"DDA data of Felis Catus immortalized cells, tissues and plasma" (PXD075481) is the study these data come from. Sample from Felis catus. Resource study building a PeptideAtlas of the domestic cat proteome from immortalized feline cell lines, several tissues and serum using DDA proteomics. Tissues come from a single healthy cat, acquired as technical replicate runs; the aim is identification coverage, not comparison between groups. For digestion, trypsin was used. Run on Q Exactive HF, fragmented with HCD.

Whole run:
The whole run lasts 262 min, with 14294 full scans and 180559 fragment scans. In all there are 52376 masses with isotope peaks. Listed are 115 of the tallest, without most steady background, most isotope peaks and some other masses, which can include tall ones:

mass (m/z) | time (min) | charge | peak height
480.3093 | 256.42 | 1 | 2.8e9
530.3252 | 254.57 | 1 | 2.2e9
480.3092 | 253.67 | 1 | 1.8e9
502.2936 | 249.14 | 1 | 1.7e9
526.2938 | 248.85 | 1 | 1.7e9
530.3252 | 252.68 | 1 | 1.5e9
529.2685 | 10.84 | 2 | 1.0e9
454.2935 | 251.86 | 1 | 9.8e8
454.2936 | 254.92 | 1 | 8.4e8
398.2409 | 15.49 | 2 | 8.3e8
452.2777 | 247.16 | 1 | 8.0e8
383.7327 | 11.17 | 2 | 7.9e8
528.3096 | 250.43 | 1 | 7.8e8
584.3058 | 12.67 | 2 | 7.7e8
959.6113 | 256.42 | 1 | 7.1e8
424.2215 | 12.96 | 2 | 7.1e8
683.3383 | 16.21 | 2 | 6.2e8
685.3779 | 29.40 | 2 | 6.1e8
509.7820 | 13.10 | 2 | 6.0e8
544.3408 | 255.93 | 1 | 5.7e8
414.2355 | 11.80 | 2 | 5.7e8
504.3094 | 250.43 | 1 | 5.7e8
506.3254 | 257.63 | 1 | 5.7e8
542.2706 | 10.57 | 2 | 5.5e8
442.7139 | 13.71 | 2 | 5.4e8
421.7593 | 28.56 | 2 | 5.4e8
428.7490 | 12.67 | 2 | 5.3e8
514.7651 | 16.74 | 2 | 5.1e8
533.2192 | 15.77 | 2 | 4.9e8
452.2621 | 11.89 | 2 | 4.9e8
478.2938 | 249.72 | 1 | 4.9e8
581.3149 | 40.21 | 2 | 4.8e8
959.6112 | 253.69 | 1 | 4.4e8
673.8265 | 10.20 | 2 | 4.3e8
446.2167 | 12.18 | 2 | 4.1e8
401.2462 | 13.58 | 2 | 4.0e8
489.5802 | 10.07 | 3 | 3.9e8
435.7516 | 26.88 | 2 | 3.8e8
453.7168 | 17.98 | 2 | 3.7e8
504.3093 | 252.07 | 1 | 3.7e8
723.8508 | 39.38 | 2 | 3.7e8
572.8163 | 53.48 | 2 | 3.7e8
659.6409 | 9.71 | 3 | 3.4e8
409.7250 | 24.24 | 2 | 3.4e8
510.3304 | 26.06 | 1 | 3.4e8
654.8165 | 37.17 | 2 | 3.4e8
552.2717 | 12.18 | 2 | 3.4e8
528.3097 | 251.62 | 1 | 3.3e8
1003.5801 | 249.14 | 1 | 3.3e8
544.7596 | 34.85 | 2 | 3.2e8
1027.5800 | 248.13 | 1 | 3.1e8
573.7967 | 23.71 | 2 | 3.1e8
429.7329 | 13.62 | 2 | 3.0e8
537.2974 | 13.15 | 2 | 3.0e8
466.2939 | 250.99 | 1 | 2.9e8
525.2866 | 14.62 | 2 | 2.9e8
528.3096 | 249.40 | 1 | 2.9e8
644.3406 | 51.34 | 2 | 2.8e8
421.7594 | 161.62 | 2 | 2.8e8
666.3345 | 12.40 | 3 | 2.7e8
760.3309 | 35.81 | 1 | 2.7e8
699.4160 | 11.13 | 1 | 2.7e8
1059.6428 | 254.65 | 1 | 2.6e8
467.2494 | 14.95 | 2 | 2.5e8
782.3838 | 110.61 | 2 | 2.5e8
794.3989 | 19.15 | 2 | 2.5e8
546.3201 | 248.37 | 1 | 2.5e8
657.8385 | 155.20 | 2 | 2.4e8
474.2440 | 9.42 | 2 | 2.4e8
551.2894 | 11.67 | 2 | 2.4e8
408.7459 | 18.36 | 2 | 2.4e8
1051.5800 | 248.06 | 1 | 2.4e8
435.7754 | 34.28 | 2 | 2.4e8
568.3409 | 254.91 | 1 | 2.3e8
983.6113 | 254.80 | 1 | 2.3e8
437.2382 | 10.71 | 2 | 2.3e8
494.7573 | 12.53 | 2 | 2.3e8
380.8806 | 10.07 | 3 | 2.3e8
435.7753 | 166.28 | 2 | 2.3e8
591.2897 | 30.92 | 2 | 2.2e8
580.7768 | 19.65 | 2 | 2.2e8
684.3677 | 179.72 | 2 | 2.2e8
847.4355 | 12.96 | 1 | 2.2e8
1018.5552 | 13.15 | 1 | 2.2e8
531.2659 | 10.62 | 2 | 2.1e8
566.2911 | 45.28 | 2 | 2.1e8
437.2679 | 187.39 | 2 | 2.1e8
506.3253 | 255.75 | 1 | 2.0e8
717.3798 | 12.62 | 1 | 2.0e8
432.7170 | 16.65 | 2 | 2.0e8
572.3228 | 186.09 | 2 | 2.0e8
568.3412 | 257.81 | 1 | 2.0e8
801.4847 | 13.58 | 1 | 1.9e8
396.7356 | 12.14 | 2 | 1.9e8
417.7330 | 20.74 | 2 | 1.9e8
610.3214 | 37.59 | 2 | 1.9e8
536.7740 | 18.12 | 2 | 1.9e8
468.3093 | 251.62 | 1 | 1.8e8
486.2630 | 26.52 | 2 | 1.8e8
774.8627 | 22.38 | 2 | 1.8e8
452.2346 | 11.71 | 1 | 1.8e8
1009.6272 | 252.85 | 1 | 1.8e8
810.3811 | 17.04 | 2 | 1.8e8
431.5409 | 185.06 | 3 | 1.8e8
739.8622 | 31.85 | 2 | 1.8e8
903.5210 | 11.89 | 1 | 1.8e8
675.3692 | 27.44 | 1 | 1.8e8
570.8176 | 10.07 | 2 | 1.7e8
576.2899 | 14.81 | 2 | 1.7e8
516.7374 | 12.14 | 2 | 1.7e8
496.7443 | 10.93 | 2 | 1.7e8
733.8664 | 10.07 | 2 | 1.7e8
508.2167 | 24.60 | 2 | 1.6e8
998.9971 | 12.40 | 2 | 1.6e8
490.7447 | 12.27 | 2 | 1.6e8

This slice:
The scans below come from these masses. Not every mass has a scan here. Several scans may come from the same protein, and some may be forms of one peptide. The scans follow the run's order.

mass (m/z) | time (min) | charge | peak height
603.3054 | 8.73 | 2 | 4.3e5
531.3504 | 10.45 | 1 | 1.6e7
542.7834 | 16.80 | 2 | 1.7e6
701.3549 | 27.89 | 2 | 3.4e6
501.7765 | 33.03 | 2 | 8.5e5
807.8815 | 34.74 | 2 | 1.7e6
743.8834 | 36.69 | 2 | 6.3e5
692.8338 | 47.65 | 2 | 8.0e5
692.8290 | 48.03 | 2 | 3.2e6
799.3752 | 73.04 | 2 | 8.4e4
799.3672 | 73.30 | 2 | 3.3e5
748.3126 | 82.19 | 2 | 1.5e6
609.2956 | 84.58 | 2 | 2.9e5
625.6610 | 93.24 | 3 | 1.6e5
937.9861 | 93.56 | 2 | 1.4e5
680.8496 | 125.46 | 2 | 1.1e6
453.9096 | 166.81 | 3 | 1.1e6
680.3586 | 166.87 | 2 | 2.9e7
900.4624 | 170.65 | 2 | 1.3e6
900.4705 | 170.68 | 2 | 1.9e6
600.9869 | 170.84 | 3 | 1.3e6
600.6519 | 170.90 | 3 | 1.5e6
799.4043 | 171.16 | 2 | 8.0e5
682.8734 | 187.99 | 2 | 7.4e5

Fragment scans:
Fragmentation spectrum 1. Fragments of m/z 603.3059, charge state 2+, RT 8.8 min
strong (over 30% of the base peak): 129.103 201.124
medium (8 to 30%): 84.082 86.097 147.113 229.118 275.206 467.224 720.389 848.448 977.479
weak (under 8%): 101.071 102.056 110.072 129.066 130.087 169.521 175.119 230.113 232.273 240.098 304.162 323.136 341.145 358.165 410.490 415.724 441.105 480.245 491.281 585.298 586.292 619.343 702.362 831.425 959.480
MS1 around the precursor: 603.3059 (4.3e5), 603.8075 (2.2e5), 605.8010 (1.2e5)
Likeliest peptide: DLEQTQSEKK
Confidence in the match: 0.99
From: Myosin VA (MYO5A, A0ABI7XB89)
Fragment ions: 147.113 = y(1), 275.206 = y(2), 491.281 = y(4), 619.343 = y(5), 720.389 = y(6), 848.448 = y(7), 977.479 = y(8), 229.118 = b(2), 358.165 = b(3), 129.103 = y(1)-H2O, 130.087 = y(1)-NH3, 831.425 = y(7)-NH3, 415.724 = y(7)-H2O 2+, 959.480 = y(8)-H2O, 480.245 = y(8)-H2O 2+, 201.124 = a(2), 230.113 = internal QT, 84.082 = immonium K-NH3, 86.097 = immonium L/I, 101.071 = immonium Q, 102.056 = immonium E

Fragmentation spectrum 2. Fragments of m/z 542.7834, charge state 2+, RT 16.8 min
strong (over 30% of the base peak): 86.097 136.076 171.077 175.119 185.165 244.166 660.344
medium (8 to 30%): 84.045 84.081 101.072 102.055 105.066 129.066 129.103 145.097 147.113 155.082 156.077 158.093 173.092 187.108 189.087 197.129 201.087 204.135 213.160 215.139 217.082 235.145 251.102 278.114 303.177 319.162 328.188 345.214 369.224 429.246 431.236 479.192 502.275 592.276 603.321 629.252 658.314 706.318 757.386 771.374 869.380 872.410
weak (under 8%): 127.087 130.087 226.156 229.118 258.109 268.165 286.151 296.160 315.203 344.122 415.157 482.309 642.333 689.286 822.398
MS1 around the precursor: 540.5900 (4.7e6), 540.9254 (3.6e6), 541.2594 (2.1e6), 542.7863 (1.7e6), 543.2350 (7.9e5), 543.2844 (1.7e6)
Likeliest peptide: VLDVNDNAPK
Confidence in the match: 0.95
From: Cadherin domain-containing protein (CDH11, A0ABI7W4H1)
Fragment ions: 147.113 = y(1), 244.166 = y(2), 315.203 = y(3), 429.246 = y(4), 658.314 = y(6), 757.386 = y(7), 872.410 = y(8), 213.160 = b(2), 328.188 = b(3), 129.103 = y(1)-H2O, 130.087 = y(1)-NH3, 226.156 = y(2)-H2O, 185.165 = a(2), 344.122 = internal NDN, 415.157 = internal NDNA, 84.081 = immonium K-NH3, 86.097 = immonium L/I

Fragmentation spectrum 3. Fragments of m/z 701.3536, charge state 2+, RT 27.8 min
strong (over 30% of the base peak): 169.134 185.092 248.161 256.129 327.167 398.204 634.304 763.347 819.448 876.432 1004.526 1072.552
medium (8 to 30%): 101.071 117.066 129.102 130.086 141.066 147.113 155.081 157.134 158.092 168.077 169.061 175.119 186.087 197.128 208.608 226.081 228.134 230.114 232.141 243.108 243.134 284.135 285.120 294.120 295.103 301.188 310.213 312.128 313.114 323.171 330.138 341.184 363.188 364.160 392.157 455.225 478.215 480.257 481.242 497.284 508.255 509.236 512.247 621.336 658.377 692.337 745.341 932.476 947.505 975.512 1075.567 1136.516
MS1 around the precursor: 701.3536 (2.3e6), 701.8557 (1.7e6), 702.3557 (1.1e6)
Likeliest peptide: QGGSPVIEGVDDTK
Confidence in the match: 0.99
From: Myosin VA (MYO5A, A0ABI7XB89)
Fragment ions: 147.113 = y(1), 248.161 = y(2), 363.188 = y(3), 478.215 = y(4), 634.304 = y(6), 763.347 = y(7), 876.432 = y(8), 1072.552 = y(10), 186.087 = b(2), 243.108 = b(3), 330.138 = b(4), 129.102 = y(1)-H2O, 130.086 = y(1)-NH3, 745.341 = y(7)-H2O, 168.077 = b(2)-H2O, 169.061 = b(2)-NH3, 226.081 = b(3)-NH3, 312.128 = b(4)-H2O, 313.114 = b(4)-NH3, 508.255 = b(6)-H2O, 509.236 = b(6)-NH3, 621.336 = b(7)-H2O, 1136.516 = b(12)-H2O, 101.071 = a(1), 158.092 = a(2), 692.337 = p-H2O 2+, 310.213 = internal PVI, 341.184 = internal GSPV

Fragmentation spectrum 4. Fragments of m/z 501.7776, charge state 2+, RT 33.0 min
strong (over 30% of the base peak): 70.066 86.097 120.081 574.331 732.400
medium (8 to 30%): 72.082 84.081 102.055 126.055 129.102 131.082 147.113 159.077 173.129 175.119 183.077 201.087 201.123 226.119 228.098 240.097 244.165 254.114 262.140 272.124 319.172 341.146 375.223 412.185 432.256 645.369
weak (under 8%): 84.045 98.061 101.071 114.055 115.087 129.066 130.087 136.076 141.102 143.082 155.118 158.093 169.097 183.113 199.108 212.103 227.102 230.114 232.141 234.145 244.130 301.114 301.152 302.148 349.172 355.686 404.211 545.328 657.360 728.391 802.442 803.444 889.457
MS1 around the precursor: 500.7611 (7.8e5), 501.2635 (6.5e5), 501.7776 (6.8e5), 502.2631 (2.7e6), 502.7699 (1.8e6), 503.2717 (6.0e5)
Likeliest peptide: LSEQGILDK
Confidence in the match: 0.99
From: Glutamate receptor (GRIA3, A0ABI7VV40)
Fragment ions: 147.113 = y(1), 262.140 = y(2), 375.223 = y(3), 545.328 = y(5), 802.442 = y(7), 889.457 = y(8), 201.123 = b(2), 129.102 = y(1)-H2O, 130.087 = y(1)-NH3, 244.130 = y(2)-H2O, 183.113 = b(2)-H2O, 173.129 = a(2), 84.045 = immonium E-H2O, 84.081 = immonium K-NH3, 86.097 = immonium L/I, 101.071 = immonium Q, 102.055 = immonium E, 803.444 = y(7) isotope

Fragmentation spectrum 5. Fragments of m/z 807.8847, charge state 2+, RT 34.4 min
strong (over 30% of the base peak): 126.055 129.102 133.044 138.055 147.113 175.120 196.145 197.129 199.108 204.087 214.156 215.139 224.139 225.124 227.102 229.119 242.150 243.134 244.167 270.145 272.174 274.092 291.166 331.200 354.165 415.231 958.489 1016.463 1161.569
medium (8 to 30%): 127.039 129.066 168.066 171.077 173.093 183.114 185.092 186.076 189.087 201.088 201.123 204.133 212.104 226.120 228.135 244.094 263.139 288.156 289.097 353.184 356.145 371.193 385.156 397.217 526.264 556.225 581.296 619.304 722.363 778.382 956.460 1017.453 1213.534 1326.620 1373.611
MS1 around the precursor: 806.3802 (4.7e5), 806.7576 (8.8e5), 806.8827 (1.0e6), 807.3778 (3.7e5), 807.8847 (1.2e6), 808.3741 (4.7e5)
Likeliest peptide: QLEVEPEEAEAENK
Confidence in the match: 0.90
From: Lon protease homolog, mitochondrial (LONP1, A0ABI7ZML1)
Fragment ions: 147.113 = y(1), 1016.463 = y(9), 1373.611 = y(12), 242.150 = b(2), 371.193 = b(3), 129.102 = y(1)-H2O, 224.139 = b(2)-H2O, 225.124 = b(2)-NH3, 353.184 = b(3)-H2O, 354.165 = b(3)-NH3, 581.296 = b(5)-H2O, 214.156 = a(2)

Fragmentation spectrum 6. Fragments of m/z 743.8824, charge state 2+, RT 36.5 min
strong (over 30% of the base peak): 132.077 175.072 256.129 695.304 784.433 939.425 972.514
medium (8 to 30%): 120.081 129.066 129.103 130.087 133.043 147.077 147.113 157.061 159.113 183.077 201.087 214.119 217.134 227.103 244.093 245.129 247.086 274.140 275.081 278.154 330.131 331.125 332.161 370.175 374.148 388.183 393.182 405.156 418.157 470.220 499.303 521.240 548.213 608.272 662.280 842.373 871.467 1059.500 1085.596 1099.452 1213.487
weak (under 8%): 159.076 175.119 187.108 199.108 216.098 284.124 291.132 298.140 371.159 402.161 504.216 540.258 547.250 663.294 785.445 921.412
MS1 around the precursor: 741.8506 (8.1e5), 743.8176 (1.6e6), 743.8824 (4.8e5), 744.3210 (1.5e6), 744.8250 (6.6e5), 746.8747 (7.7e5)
Likeliest peptide: ASDQLTSPSTPLGGR
Confidence in the match: 0.90
From: TBC1 domain family member 9B (TBC1D9B, A0ABI7ZFV4)
Fragment ions: 175.119 = y(1), 499.303 = y(5), 784.433 = y(8), 871.467 = y(9), 972.514 = y(10), 1085.596 = y(11), 159.076 = b(2), 402.161 = b(4)
Another precursor seems to contribute: SSVNC(cam)PFSSQDMK [z=2] - 147.113 = y(1), 175.072 = b(2), 274.140 = b(3), 278.154 = y(2), 388.183 = b(4), 393.182 = y(3), 521.240 = y(4), 548.213 = b(5), 608.272 = y(5), 695.304 = y(6), 842.373 = y(7), 939.425 = y(8), 1099.452 = y(9)

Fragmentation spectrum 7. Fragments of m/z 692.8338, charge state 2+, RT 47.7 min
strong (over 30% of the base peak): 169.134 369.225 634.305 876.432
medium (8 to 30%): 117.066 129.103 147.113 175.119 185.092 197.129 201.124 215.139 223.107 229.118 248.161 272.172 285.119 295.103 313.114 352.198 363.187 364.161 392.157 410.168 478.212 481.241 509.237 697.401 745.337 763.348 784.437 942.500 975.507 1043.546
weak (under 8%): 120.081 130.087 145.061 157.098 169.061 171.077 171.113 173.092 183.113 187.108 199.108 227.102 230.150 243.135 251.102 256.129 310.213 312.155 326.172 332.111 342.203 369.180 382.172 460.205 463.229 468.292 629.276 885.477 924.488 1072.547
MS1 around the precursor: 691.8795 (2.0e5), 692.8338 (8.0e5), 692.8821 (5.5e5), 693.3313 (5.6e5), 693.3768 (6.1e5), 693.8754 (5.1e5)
Against scan 3, the neutral mass is about 17.04 Da lighter. The peaks in common include that scan's y(1), y(2), y(3), y(4), y(6), y(7), y(8) and y(10).
Likeliest peptide: (pyro)-QGGSPVIEGVDDTK
Confidence in the match: 0.99
From: Myosin VA (MYO5A, A0ABI7XB89)
Fragment ions: 147.113 = y(1), 248.161 = y(2), 363.187 = y(3), 478.212 = y(4), 634.305 = y(6), 763.348 = y(7), 876.432 = y(8), 975.507 = y(9), 1072.547 = y(10), 169.061 = b(2), 313.114 = b(4), 410.168 = b(5), 509.237 = b(6), 129.103 = y(1)-H2O, 130.087 = y(1)-NH3, 230.150 = y(2)-H2O, 460.205 = y(4)-H2O, 745.337 = y(7)-H2O, 295.103 = b(4)-H2O, 392.157 = b(5)-H2O, 285.119 = a(4), 382.172 = a(5), 481.241 = a(6), 310.213 = internal PVI, 332.111 = internal DDT, 342.203 = internal VIE

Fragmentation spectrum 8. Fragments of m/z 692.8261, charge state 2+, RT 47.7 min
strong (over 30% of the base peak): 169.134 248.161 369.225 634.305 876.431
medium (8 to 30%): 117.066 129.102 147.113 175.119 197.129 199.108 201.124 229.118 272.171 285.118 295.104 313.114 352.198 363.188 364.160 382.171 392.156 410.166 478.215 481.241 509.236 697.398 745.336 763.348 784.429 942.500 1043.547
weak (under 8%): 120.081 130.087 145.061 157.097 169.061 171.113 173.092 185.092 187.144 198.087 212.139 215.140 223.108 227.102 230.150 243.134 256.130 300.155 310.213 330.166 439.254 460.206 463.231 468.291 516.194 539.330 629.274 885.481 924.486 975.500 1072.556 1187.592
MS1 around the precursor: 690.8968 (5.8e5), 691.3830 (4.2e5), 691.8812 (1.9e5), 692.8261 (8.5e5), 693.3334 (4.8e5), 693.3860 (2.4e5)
Same precursor as scan 7 and at about the same time. The peaks in common include that scan's y(2), y(3), y(4), y(6), y(7), y(8), y(9) and y(10).
Likeliest peptide: (pyro)-QGGSPVIEGVDDTK
Confidence in the match: 0.90
From: Myosin VA (MYO5A, A0ABI7XB89)
Fragment ions: 147.113 = y(1), 248.161 = y(2), 363.188 = y(3), 478.215 = y(4), 634.305 = y(6), 763.348 = y(7), 876.431 = y(8), 975.500 = y(9), 1072.556 = y(10), 169.061 = b(2), 313.114 = b(4), 410.166 = b(5), 509.236 = b(6), 129.102 = y(1)-H2O, 130.087 = y(1)-NH3, 230.150 = y(2)-H2O, 460.206 = y(4)-H2O, 745.336 = y(7)-H2O, 295.104 = b(4)-H2O, 392.156 = b(5)-H2O, 198.087 = a(3), 285.118 = a(4), 382.171 = a(5), 481.241 = a(6), 300.155 = internal IEG, 310.213 = internal PVI, 439.254 = internal PVIE

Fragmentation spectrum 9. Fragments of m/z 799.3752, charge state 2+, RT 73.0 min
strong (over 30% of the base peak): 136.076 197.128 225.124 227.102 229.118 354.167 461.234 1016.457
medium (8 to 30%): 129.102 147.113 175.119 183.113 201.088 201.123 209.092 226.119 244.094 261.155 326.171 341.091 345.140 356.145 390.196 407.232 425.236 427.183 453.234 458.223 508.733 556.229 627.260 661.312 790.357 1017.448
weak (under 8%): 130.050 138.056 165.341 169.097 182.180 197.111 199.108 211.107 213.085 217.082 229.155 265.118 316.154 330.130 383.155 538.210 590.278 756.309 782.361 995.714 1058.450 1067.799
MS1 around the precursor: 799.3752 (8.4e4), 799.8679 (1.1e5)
Against scan 5, the neutral mass is about 17.02 Da lighter. Recurring here: scan 5's y(1) and y(9). Moved by the same mass: that scan's b(2) to 225.124, b(3) to 354.167.
Likeliest peptide: (pyro)-QLEVEPEEAEAENK
Confidence in the match: 0.99
From: Lon protease homolog, mitochondrial (LONP1, A0ABI7ZML1)
Fragment ions: 147.113 = y(1), 261.155 = y(2), 390.196 = y(3), 461.234 = y(4), 590.278 = y(5), 661.312 = y(6), 790.357 = y(7), 1016.457 = y(9), 508.733 = y(9) 2+, 225.124 = b(2), 354.167 = b(3), 453.234 = b(4), 129.102 = y(1)-H2O, 197.128 = a(2), 326.171 = a(3), 425.236 = a(4), 199.108 = internal EP-CO, 201.088 = internal EA, 201.123 = internal EV-CO, 209.092 = internal EP-H2O, 211.107 = internal EV-H2O, 227.102 = internal EP, 229.118 = internal EV, 244.094 = internal EN, 330.130 = internal EEA, 356.145 = internal EPE, 427.183 = internal PEEA, 556.229 = internal PEEAE, 627.260 = internal PEEAEA

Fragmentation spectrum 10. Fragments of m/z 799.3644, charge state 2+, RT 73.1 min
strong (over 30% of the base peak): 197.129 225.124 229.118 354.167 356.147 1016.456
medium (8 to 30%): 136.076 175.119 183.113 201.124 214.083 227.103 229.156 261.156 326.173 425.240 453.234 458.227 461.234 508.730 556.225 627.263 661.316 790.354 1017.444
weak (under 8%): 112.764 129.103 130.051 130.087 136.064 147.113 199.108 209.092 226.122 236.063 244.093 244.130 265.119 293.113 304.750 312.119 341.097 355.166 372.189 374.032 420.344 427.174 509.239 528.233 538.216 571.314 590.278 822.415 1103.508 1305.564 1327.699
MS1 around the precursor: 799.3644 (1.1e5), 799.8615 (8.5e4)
Same precursor as scan 9 and at about the same time. Recurring here: that scan's y(1), y(2), y(4), y(5), y(6), y(7), y(9) and y(9) 2+.
Likeliest peptide: (pyro)-QLEVEPEEAEAENK
Confidence in the match: 0.99
From: Lon protease homolog, mitochondrial (LONP1, A0ABI7ZML1)
Fragment ions: 147.113 = y(1), 261.156 = y(2), 461.234 = y(4), 590.278 = y(5), 661.316 = y(6), 790.354 = y(7), 1016.456 = y(9), 508.730 = y(9) 2+, 225.124 = b(2), 354.167 = b(3), 453.234 = b(4), 129.103 = y(1)-H2O, 130.087 = y(1)-NH3, 244.130 = y(2)-NH3, 372.189 = y(3)-H2O, 197.129 = a(2), 326.173 = a(3), 425.240 = a(4), 199.108 = internal EP-CO, 201.124 = internal EV-CO, 209.092 = internal EP-H2O, 227.103 = internal EP, 229.118 = internal EV, 244.093 = internal EN, 356.147 = internal EPE, 556.225 = internal PEEAE, 627.263 = internal PEEAEA

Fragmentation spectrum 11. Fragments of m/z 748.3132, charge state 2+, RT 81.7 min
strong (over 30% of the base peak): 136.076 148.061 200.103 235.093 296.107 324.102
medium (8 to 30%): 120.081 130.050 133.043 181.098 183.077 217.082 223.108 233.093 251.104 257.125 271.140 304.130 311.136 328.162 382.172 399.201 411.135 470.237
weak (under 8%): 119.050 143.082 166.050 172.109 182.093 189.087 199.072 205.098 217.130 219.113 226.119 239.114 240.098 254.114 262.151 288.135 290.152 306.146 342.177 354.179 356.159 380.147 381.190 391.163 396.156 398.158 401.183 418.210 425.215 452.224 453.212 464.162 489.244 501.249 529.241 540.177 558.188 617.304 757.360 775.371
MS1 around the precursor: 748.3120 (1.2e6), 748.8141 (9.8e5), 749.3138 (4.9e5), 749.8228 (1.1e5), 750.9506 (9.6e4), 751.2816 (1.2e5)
Likeliest peptide: AQQAAFGTYC(cam)YSE
Confidence in the match: 0.99
From: Hyaluronan and proteoglycan link protein 2 (HAPLN2, A0ABI7WR14)
Fragment ions: 148.061 = y(1), 235.093 = y(2), 398.158 = y(3), 558.188 = y(4), 200.103 = b(2), 328.162 = b(3), 399.201 = b(4), 470.237 = b(5), 617.304 = b(6), 775.371 = b(8), 130.050 = y(1)-H2O, 217.082 = y(2)-H2O, 380.147 = y(3)-H2O, 540.177 = y(4)-H2O, 182.093 = b(2)-H2O, 183.077 = b(2)-NH3, 311.136 = b(3)-NH3, 381.190 = b(4)-H2O, 382.172 = b(4)-NH3, 452.224 = b(5)-H2O, 453.212 = b(5)-NH3, 757.360 = b(8)-H2O, 172.109 = a(2), 143.082 = internal AA, 205.098 = internal FG, 219.113 = internal AF, 223.108 = internal YS-CO, 233.093 = internal YS-H2O, 251.104 = internal YS, 257.125 = internal QQ, 271.140 = internal QAA, 288.135 = internal FGT-H2O, 290.152 = internal AAF, 296.107 = internal YC(cam)-CO, 306.146 = internal FGT, 324.102 = internal YC(cam), 411.135 = internal C(cam)YS, 418.210 = internal QAAF, 120.081 = immonium F, 133.043 = immonium C(cam), 136.076 = immonium Y

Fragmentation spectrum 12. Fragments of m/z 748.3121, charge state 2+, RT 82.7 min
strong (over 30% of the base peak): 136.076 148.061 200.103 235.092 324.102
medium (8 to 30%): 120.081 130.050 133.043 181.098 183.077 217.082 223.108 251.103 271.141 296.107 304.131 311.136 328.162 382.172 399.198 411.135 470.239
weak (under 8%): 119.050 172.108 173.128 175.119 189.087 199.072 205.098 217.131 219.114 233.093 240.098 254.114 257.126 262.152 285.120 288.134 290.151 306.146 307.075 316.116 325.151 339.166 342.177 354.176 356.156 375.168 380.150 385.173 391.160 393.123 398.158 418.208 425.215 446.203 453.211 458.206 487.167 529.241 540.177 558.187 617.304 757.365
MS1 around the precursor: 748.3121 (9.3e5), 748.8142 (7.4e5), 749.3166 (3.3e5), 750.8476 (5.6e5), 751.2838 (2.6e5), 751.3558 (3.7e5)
Same precursor as scan 11. The peaks in common include that scan's b(3), b(4), b(5), b(6), y(1), y(2), y(3) and y(4).
Likeliest peptide: AQQAAFGTYC(cam)YSE
Confidence in the match: 0.99
From: Hyaluronan and proteoglycan link protein 2 (HAPLN2, A0ABI7WR14)
Fragment ions: 148.061 = y(1), 235.092 = y(2), 398.158 = y(3), 558.187 = y(4), 200.103 = b(2), 328.162 = b(3), 399.198 = b(4), 470.239 = b(5), 617.304 = b(6), 130.050 = y(1)-H2O, 217.082 = y(2)-H2O, 540.177 = y(4)-H2O, 183.077 = b(2)-NH3, 311.136 = b(3)-NH3, 382.172 = b(4)-NH3, 453.211 = b(5)-NH3, 757.365 = b(8)-H2O, 172.108 = a(2), 205.098 = internal FG, 219.114 = internal AF, 223.108 = internal YS-CO, 233.093 = internal YS-H2O, 251.103 = internal YS, 257.126 = internal QQ, 271.141 = internal QAA, 288.134 = internal FGT-H2O, 290.151 = internal AAF, 296.107 = internal YC(cam)-CO, 306.146 = internal FGT, 324.102 = internal YC(cam), 393.123 = internal C(cam)YS-H2O, 411.135 = internal C(cam)YS, 418.208 = internal QAAF, 487.167 = internal YC(cam)Y, 120.081 = immonium F, 133.043 = immonium C(cam), 136.076 = immonium Y

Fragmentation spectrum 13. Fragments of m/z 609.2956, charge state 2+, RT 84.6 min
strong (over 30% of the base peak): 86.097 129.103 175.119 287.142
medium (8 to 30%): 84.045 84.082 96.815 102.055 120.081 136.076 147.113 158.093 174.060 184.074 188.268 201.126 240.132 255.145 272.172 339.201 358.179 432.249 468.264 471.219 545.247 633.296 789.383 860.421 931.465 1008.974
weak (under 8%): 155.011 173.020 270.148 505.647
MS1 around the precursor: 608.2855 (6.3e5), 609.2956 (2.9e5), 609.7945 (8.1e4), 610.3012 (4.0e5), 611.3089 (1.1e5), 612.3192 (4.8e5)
Likeliest peptide: (ac)-MLAAGVGGQSER
Confidence in the match: 0.99
From: Histone deacetylase complex subunit SAP18 (SAP18, A0ABI7Z2M8)
Fragment ions: 175.119 = y(1), 633.296 = y(6), 789.383 = y(8), 860.421 = y(9), 931.465 = y(10), 174.060 = b(1), 287.142 = b(2), 358.179 = b(3), 158.093 = y(1)-NH3, 84.045 = immonium E-H2O, 86.097 = immonium L/I, 102.055 = immonium E

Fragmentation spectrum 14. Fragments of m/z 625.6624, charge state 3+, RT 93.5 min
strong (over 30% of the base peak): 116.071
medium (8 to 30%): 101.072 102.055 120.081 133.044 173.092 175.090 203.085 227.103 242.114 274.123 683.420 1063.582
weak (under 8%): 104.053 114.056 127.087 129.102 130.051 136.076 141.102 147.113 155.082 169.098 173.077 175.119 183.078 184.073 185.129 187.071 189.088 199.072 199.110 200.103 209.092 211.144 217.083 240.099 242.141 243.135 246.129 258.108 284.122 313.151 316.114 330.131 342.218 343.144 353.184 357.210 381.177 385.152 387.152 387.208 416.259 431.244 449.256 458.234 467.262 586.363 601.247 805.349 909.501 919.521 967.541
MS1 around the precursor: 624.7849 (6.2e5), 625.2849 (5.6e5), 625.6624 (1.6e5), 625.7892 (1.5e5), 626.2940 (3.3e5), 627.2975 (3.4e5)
Likeliest peptide: (ac)-AQAGEEALPGPEPAVQIR
Confidence in the match: 0.99
From: La ribonucleoprotein 6, translational regulator (LARP6, A0ABI8A7D4)
Fragment ions: 175.119 = y(1), 416.259 = y(3), 586.363 = y(5), 683.420 = y(6), 342.218 = y(6) 2+, 909.501 = y(8), 1063.582 = y(10), 114.056 = b(1), 242.114 = b(2), 313.151 = b(3), 101.072 = immonium Q, 102.055 = immonium E

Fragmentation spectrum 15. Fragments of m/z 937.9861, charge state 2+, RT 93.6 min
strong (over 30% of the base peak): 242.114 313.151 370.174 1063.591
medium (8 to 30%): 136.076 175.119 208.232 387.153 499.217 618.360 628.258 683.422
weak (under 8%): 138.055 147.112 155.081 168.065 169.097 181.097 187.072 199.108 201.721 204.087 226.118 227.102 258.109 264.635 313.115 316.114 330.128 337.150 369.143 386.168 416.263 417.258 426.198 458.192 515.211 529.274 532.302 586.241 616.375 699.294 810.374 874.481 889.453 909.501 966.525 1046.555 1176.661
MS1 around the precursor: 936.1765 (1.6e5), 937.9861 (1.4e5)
The same neutral mass as scan 14, at another charge and at about the same time. The peaks in common include scan 14's b(2), b(3), y(1), y(3), y(6) and y(10).
Likeliest peptide: (ac)-AQAGEEALPGPEPAVQIR
Confidence in the match: 0.99
From: La ribonucleoprotein 6, translational regulator (LARP6, A0ABI8A7D4)
Fragment ions: 175.119 = y(1), 416.263 = y(3), 683.422 = y(6), 966.525 = y(9), 1063.591 = y(10), 532.302 = y(10) 2+, 1176.661 = y(11), 242.114 = b(2), 313.151 = b(3), 370.174 = b(4), 499.217 = b(5), 628.258 = b(6), 699.294 = b(7), 1046.555 = y(10)-NH3, 155.081 = internal PG, 169.097 = internal PA, 187.072 = internal GE, 199.108 = internal PE-CO, 227.102 = internal PE, 258.109 = internal AGE, 316.114 = internal GEE, 330.128 = internal EEA, 386.168 = internal QAGE, 387.153 = internal AGEE

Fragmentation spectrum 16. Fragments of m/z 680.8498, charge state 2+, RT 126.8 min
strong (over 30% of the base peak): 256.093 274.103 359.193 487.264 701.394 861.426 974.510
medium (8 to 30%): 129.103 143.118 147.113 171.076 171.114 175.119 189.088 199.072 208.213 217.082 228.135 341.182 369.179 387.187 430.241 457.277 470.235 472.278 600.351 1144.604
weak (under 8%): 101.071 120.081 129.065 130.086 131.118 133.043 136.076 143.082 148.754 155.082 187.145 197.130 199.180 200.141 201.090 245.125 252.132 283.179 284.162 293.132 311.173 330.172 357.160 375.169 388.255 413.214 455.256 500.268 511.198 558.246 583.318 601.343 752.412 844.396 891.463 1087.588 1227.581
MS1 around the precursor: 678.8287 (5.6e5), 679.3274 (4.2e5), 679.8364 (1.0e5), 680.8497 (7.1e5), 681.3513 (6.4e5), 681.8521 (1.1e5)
Likeliest peptide: N(deam)TGIIC(cam)TIGPASR
Confidence in the match: 0.99
From: Pyruvate kinase PKM (PKM, P11979)
Fragment ions: 175.119 = y(1), 430.241 = y(4), 487.264 = y(5), 600.351 = y(6), 701.394 = y(7), 861.426 = y(8), 974.510 = y(9), 1087.588 = y(10), 217.082 = b(2), 274.103 = b(3), 387.187 = b(4), 500.268 = b(5), 245.125 = y(2)-NH3, 413.214 = y(4)-NH3, 470.235 = y(5)-NH3, 583.318 = y(6)-NH3, 844.396 = y(8)-NH3, 199.072 = b(2)-H2O, 256.093 = b(3)-H2O, 369.179 = b(4)-H2O, 189.088 = a(2), 359.193 = a(4), 472.278 = a(5), 143.118 = internal GI-CO, 155.082 = internal GP, 171.114 = internal GI, 357.160 = internal IC(cam)T-H2O, 375.169 = internal IC(cam)T, 133.043 = immonium C(cam)

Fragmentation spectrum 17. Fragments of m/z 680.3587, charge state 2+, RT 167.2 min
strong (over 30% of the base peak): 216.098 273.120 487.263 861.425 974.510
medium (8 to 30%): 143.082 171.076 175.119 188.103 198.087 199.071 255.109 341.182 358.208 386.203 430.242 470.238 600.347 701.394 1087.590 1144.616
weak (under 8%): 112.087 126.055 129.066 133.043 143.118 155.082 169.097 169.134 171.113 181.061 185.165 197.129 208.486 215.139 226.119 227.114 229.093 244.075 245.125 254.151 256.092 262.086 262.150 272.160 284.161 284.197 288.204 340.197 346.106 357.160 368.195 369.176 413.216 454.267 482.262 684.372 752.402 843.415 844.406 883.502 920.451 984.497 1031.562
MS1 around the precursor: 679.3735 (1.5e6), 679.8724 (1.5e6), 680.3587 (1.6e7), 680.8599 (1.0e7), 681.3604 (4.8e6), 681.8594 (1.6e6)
Compared with scan 16, this peptide measures about 0.98 Da lighter. Shared peaks include scan 16's y(1), y(4), y(5), y(6), y(7), y(8), y(9) and y(10). Shifted by that mass: scan 16's b(2) to 216.098, b(3) to 273.120, b(4) to 386.203.
Likeliest peptide: NTGIIC(cam)TIGPASR
Confidence in the match: 0.99
From: Pyruvate kinase PKM (PKM, P11979)
Fragment ions: 175.119 = y(1), 262.150 = y(2), 430.242 = y(4), 487.263 = y(5), 600.347 = y(6), 701.394 = y(7), 861.425 = y(8), 974.510 = y(9), 1087.590 = y(10), 1144.616 = y(11), 216.098 = b(2), 273.120 = b(3), 386.203 = b(4), 413.216 = y(4)-NH3, 470.238 = y(5)-NH3, 684.372 = y(7)-NH3, 843.415 = y(8)-H2O, 844.406 = y(8)-NH3, 198.087 = b(2)-H2O, 199.071 = b(2)-NH3, 255.109 = b(3)-H2O, 256.092 = b(3)-NH3, 368.195 = b(4)-H2O, 369.176 = b(4)-NH3, 482.262 = b(5)-NH3, 188.103 = a(2), 245.125 = a(3), 358.208 = a(4), 143.118 = internal GI-CO, 155.082 = internal GP, 169.097 = internal PA, 171.113 = internal GI, 197.129 = internal TI-H2O, 215.139 = internal TI, 226.119 = internal GPA, 244.075 = internal C(cam)T-H2O, 254.151 = internal TGI-H2O, 262.086 = internal C(cam)T, 272.160 = internal TGI, 284.197 = internal GII, 112.087 = immonium R-NH3, 133.043 = immonium C(cam)

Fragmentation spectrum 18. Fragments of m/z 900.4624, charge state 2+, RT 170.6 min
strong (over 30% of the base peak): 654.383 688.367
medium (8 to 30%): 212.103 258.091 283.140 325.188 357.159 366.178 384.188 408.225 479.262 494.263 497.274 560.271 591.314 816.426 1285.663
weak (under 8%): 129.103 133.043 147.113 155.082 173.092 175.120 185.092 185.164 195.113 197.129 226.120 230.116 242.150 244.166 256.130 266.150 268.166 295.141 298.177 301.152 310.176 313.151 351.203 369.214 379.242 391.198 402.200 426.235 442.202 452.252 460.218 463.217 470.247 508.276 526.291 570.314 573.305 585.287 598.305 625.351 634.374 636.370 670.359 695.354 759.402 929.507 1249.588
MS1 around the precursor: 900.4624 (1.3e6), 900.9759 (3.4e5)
Likeliest peptide: GATATLPC(cam)VLGAPPPSYK
Confidence in the match: 0.90
From: Hyaluronan and proteoglycan link protein 2 (HAPLN2, A0ABI7WR14)
Fragment ions: 147.113 = y(1), 310.176 = y(2), 494.263 = y(4), 591.314 = y(5), 688.367 = y(6), 759.402 = y(7), 816.426 = y(8), 929.507 = y(9), 1285.663 = y(12), 230.116 = b(3), 301.152 = b(4), 402.200 = b(5), 129.103 = y(1)-H2O, 573.305 = y(5)-H2O, 670.359 = y(6)-H2O, 212.103 = b(3)-H2O, 283.140 = b(4)-H2O, 384.188 = b(5)-H2O, 497.274 = b(6)-H2O, 155.082 = internal AT-H2O, 173.092 = internal AT, 185.092 = internal PS, 195.113 = internal PP, 226.120 = internal GAP, 242.150 = internal LGA, 258.091 = internal PC(cam), 266.150 = internal APP, 357.159 = internal PC(cam)V, 470.247 = internal LPC(cam)V, 598.305 = internal PC(cam)VLGA, 133.043 = immonium C(cam)

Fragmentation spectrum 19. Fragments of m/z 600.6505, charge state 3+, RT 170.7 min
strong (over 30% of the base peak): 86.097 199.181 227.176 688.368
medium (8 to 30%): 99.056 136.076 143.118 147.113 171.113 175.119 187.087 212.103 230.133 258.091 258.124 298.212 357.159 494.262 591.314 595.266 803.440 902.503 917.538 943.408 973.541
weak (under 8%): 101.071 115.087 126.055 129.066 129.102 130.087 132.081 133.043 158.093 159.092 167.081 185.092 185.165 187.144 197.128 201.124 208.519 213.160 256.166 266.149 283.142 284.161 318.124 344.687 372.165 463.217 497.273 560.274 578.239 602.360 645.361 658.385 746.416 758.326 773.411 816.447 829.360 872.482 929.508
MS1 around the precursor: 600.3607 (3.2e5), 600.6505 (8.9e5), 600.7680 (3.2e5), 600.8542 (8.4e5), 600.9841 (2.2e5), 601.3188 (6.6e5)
Same neutral mass as scan 18, in a different charge state and at about the same time. Recurring here: scan 18's y(1), y(4), y(5), y(6) and y(9).
Likeliest peptide: GATATLPC(cam)VLGAPPPSYK
Confidence in the match: 0.90
From: Hyaluronan and proteoglycan link protein 2 (HAPLN2, A0ABI7WR14)
Fragment ions: 147.113 = y(1), 494.262 = y(4), 591.314 = y(5), 688.368 = y(6), 344.687 = y(6) 2+, 929.508 = y(9), 129.066 = b(2), 129.102 = y(1)-H2O, 130.087 = y(1)-NH3, 212.103 = b(3)-H2O, 283.142 = b(4)-H2O, 497.273 = b(6)-H2O, 101.071 = a(2), 266.149 = internal APP, 357.159 = internal PC(cam)V, 86.097 = immonium L/I, 133.043 = immonium C(cam), 136.076 = immonium Y

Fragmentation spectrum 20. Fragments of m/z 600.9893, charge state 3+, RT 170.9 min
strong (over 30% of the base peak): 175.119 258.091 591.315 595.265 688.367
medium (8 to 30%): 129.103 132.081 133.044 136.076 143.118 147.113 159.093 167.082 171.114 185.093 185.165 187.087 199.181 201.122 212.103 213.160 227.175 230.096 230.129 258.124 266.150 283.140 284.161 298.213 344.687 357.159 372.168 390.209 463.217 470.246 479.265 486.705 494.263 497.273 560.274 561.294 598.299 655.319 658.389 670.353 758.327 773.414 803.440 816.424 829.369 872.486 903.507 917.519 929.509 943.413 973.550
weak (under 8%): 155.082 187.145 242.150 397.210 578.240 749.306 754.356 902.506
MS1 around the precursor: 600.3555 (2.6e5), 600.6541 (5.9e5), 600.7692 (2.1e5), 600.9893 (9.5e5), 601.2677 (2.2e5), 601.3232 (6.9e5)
Likeliest peptide: GATATLPC(cam)VLGAPPPSYK via the M+1 peak
Confidence in the match: 0.90
From: Hyaluronan and proteoglycan link protein 2 (HAPLN2, A0ABI7WR14)
Fragment ions: 147.113 = y(1), 397.210 = y(3), 494.263 = y(4), 591.315 = y(5), 688.367 = y(6), 344.687 = y(6) 2+, 816.424 = y(8), 929.509 = y(9), 129.103 = y(1)-H2O, 670.353 = y(6)-H2O, 212.103 = b(3)-H2O, 283.140 = b(4)-H2O, 497.273 = b(6)-H2O, 754.356 = b(8)-H2O, 242.150 = internal LGA, 266.150 = internal APP, 357.159 = internal PC(cam)V, 470.246 = internal LPC(cam)V, 598.299 = internal PC(cam)VLGA, 133.044 = immonium C(cam), 136.076 = immonium Y

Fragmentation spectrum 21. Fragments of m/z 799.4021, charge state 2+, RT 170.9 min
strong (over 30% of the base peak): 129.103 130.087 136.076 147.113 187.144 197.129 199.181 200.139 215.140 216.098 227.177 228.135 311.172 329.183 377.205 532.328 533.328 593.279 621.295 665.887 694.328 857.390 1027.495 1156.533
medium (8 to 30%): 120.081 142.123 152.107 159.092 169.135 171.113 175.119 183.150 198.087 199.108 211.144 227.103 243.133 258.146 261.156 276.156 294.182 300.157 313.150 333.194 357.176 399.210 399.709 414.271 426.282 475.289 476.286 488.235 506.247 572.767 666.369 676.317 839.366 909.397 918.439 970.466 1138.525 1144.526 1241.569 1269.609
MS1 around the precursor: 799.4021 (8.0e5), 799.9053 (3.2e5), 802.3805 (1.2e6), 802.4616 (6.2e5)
Likeliest peptide: LTNLEGIYTSETEK
Confidence in the match: 0.99
From: Myosin VA (MYO5A, A0ABI7XB89)
Fragment ions: 147.113 = y(1), 276.156 = y(2), 377.205 = y(3), 506.247 = y(4), 593.279 = y(5), 694.328 = y(6), 857.390 = y(7), 970.466 = y(8), 1027.495 = y(9), 1156.533 = y(10), 215.140 = b(2), 329.183 = b(3), 129.103 = y(1)-H2O, 130.087 = y(1)-NH3, 258.146 = y(2)-H2O, 488.235 = y(4)-H2O, 676.317 = y(6)-H2O, 1138.525 = y(10)-H2O, 197.129 = b(2)-H2O, 311.172 = b(3)-H2O, 187.144 = a(2), 171.113 = internal GI, 198.087 = internal TN-H2O, 200.139 = internal NL-CO, 216.098 = internal TN, 228.135 = internal NL, 243.133 = internal LE, 300.157 = internal LEG, 357.176 = internal NLE, 136.076 = immonium Y

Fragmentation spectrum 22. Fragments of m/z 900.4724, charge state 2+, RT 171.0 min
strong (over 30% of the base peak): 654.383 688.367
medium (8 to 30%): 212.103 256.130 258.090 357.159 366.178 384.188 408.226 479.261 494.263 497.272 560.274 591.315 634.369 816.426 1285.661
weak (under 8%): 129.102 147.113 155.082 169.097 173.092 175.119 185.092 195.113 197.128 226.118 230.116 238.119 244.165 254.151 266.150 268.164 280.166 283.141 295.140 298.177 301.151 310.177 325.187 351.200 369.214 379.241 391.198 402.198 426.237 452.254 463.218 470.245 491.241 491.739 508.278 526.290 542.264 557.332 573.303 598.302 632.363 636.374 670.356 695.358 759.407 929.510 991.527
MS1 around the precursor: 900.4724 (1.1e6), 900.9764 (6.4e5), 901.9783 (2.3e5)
Same neutral mass as scan 19, at another charge and at about the same time. Shared peaks include that scan's y(1), y(4), y(5), y(6) and y(9).
Likeliest peptide: GATATLPC(cam)VLGAPPPSYK
Confidence in the match: 0.99
From: Hyaluronan and proteoglycan link protein 2 (HAPLN2, A0ABI7WR14)
Fragment ions: 147.113 = y(1), 310.177 = y(2), 494.263 = y(4), 591.315 = y(5), 688.367 = y(6), 759.407 = y(7), 816.426 = y(8), 929.510 = y(9), 1285.661 = y(12), 230.116 = b(3), 301.151 = b(4), 402.198 = b(5), 129.102 = y(1)-H2O, 573.303 = y(5)-H2O, 670.356 = y(6)-H2O, 212.103 = b(3)-H2O, 283.141 = b(4)-H2O, 384.188 = b(5)-H2O, 497.272 = b(6)-H2O, 155.082 = internal AT-H2O, 169.097 = internal AP, 173.092 = internal AT, 185.092 = internal PS, 195.113 = internal PP, 226.118 = internal GAP, 258.090 = internal PC(cam), 266.150 = internal APP, 357.159 = internal PC(cam)V, 470.245 = internal LPC(cam)V, 542.264 = internal PPPSY, 598.302 = internal PC(cam)VLGA

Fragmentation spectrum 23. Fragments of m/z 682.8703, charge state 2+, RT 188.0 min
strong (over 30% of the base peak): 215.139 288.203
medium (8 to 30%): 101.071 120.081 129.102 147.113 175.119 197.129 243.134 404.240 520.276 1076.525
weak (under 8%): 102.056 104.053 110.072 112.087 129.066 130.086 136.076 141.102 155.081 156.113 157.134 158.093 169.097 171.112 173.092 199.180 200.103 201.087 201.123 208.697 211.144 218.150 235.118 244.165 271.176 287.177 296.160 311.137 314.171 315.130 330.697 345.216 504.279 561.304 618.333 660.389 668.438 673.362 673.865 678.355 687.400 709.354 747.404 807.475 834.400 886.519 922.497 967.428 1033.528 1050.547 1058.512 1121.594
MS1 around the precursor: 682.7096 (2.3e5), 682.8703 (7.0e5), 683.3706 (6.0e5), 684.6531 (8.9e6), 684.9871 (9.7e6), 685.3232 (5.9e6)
Likeliest peptide: EALNHLIVEQAK
Confidence in the match: 0.90
From: Myosin VA (MYO5A, A0ABI7XB89)
Fragment ions: 147.113 = y(1), 218.150 = y(2), 687.400 = y(6), 201.087 = b(2), 314.171 = b(3), 678.355 = b(6), 129.102 = y(1)-H2O, 130.086 = y(1)-NH3, 201.123 = y(2)-NH3, 296.160 = b(3)-H2O, 102.056 = a(1), 173.092 = a(2), 673.865 = p-H2O 2+, 101.071 = immonium Q, 110.072 = immonium H

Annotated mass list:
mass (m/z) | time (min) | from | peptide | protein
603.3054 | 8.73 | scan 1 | DLEQTQSEKK | MYO5A
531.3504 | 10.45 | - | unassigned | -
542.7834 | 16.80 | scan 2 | VLDVNDNAPK | CDH11
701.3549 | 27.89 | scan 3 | QGGSPVIEGVDDTK | MYO5A
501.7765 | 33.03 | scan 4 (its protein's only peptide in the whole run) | LSEQGILDK | GRIA3 (rests on one peptide)
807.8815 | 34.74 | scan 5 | QLEVEPEEAEAENK | LONP1
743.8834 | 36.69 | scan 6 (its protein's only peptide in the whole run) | ASDQLTSPSTPLGGR | TBC1D9B (rests on one peptide)
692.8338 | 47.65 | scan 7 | (pyro)-QGGSPVIEGVDDTK | MYO5A
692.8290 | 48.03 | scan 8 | (pyro)-QGGSPVIEGVDDTK | MYO5A
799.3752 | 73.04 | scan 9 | (pyro)-QLEVEPEEAEAENK | LONP1
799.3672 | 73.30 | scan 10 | (pyro)-QLEVEPEEAEAENK | LONP1
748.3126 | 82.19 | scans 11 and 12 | AQQAAFGTYC(cam)YSE | HAPLN2
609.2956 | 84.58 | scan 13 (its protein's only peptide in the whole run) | (ac)-MLAAGVGGQSER | SAP18 (rests on one peptide)
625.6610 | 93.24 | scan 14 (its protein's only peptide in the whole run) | (ac)-AQAGEEALPGPEPAVQIR | LARP6 (rests on one peptide)
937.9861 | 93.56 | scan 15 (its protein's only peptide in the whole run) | (ac)-AQAGEEALPGPEPAVQIR | LARP6 (rests on one peptide)
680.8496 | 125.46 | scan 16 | N(deam)TGIIC(cam)TIGPASR | PKM
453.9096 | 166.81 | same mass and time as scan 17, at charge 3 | NTGIIC(cam)TIGPASR | PKM
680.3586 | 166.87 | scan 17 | NTGIIC(cam)TIGPASR | PKM
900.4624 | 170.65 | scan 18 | GATATLPC(cam)VLGAPPPSYK | HAPLN2
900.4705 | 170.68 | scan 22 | GATATLPC(cam)VLGAPPPSYK | HAPLN2
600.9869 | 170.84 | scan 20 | GATATLPC(cam)VLGAPPPSYK via the M+1 peak | HAPLN2
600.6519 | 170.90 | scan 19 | GATATLPC(cam)VLGAPPPSYK | HAPLN2
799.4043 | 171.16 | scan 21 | LTNLEGIYTSETEK | MYO5A
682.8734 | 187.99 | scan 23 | EALNHLIVEQAK | MYO5A

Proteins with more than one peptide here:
- Scans 1, 3, 7, 8, 21 and 23: 4 peptides of Myosin VA (MYO5A, A0ABI7XB89). These scans cover residues 290-303, 950-963, 998-1007 and 1039-1050 of its 1880 residues.
- Scans 11, 12, 18, 19, 20 and 22: 2 peptides of Hyaluronan and proteoglycan link protein 2 (HAPLN2, A0ABI7WR14). These scans cover residues 51-68 and 328-340 of its 340 residues.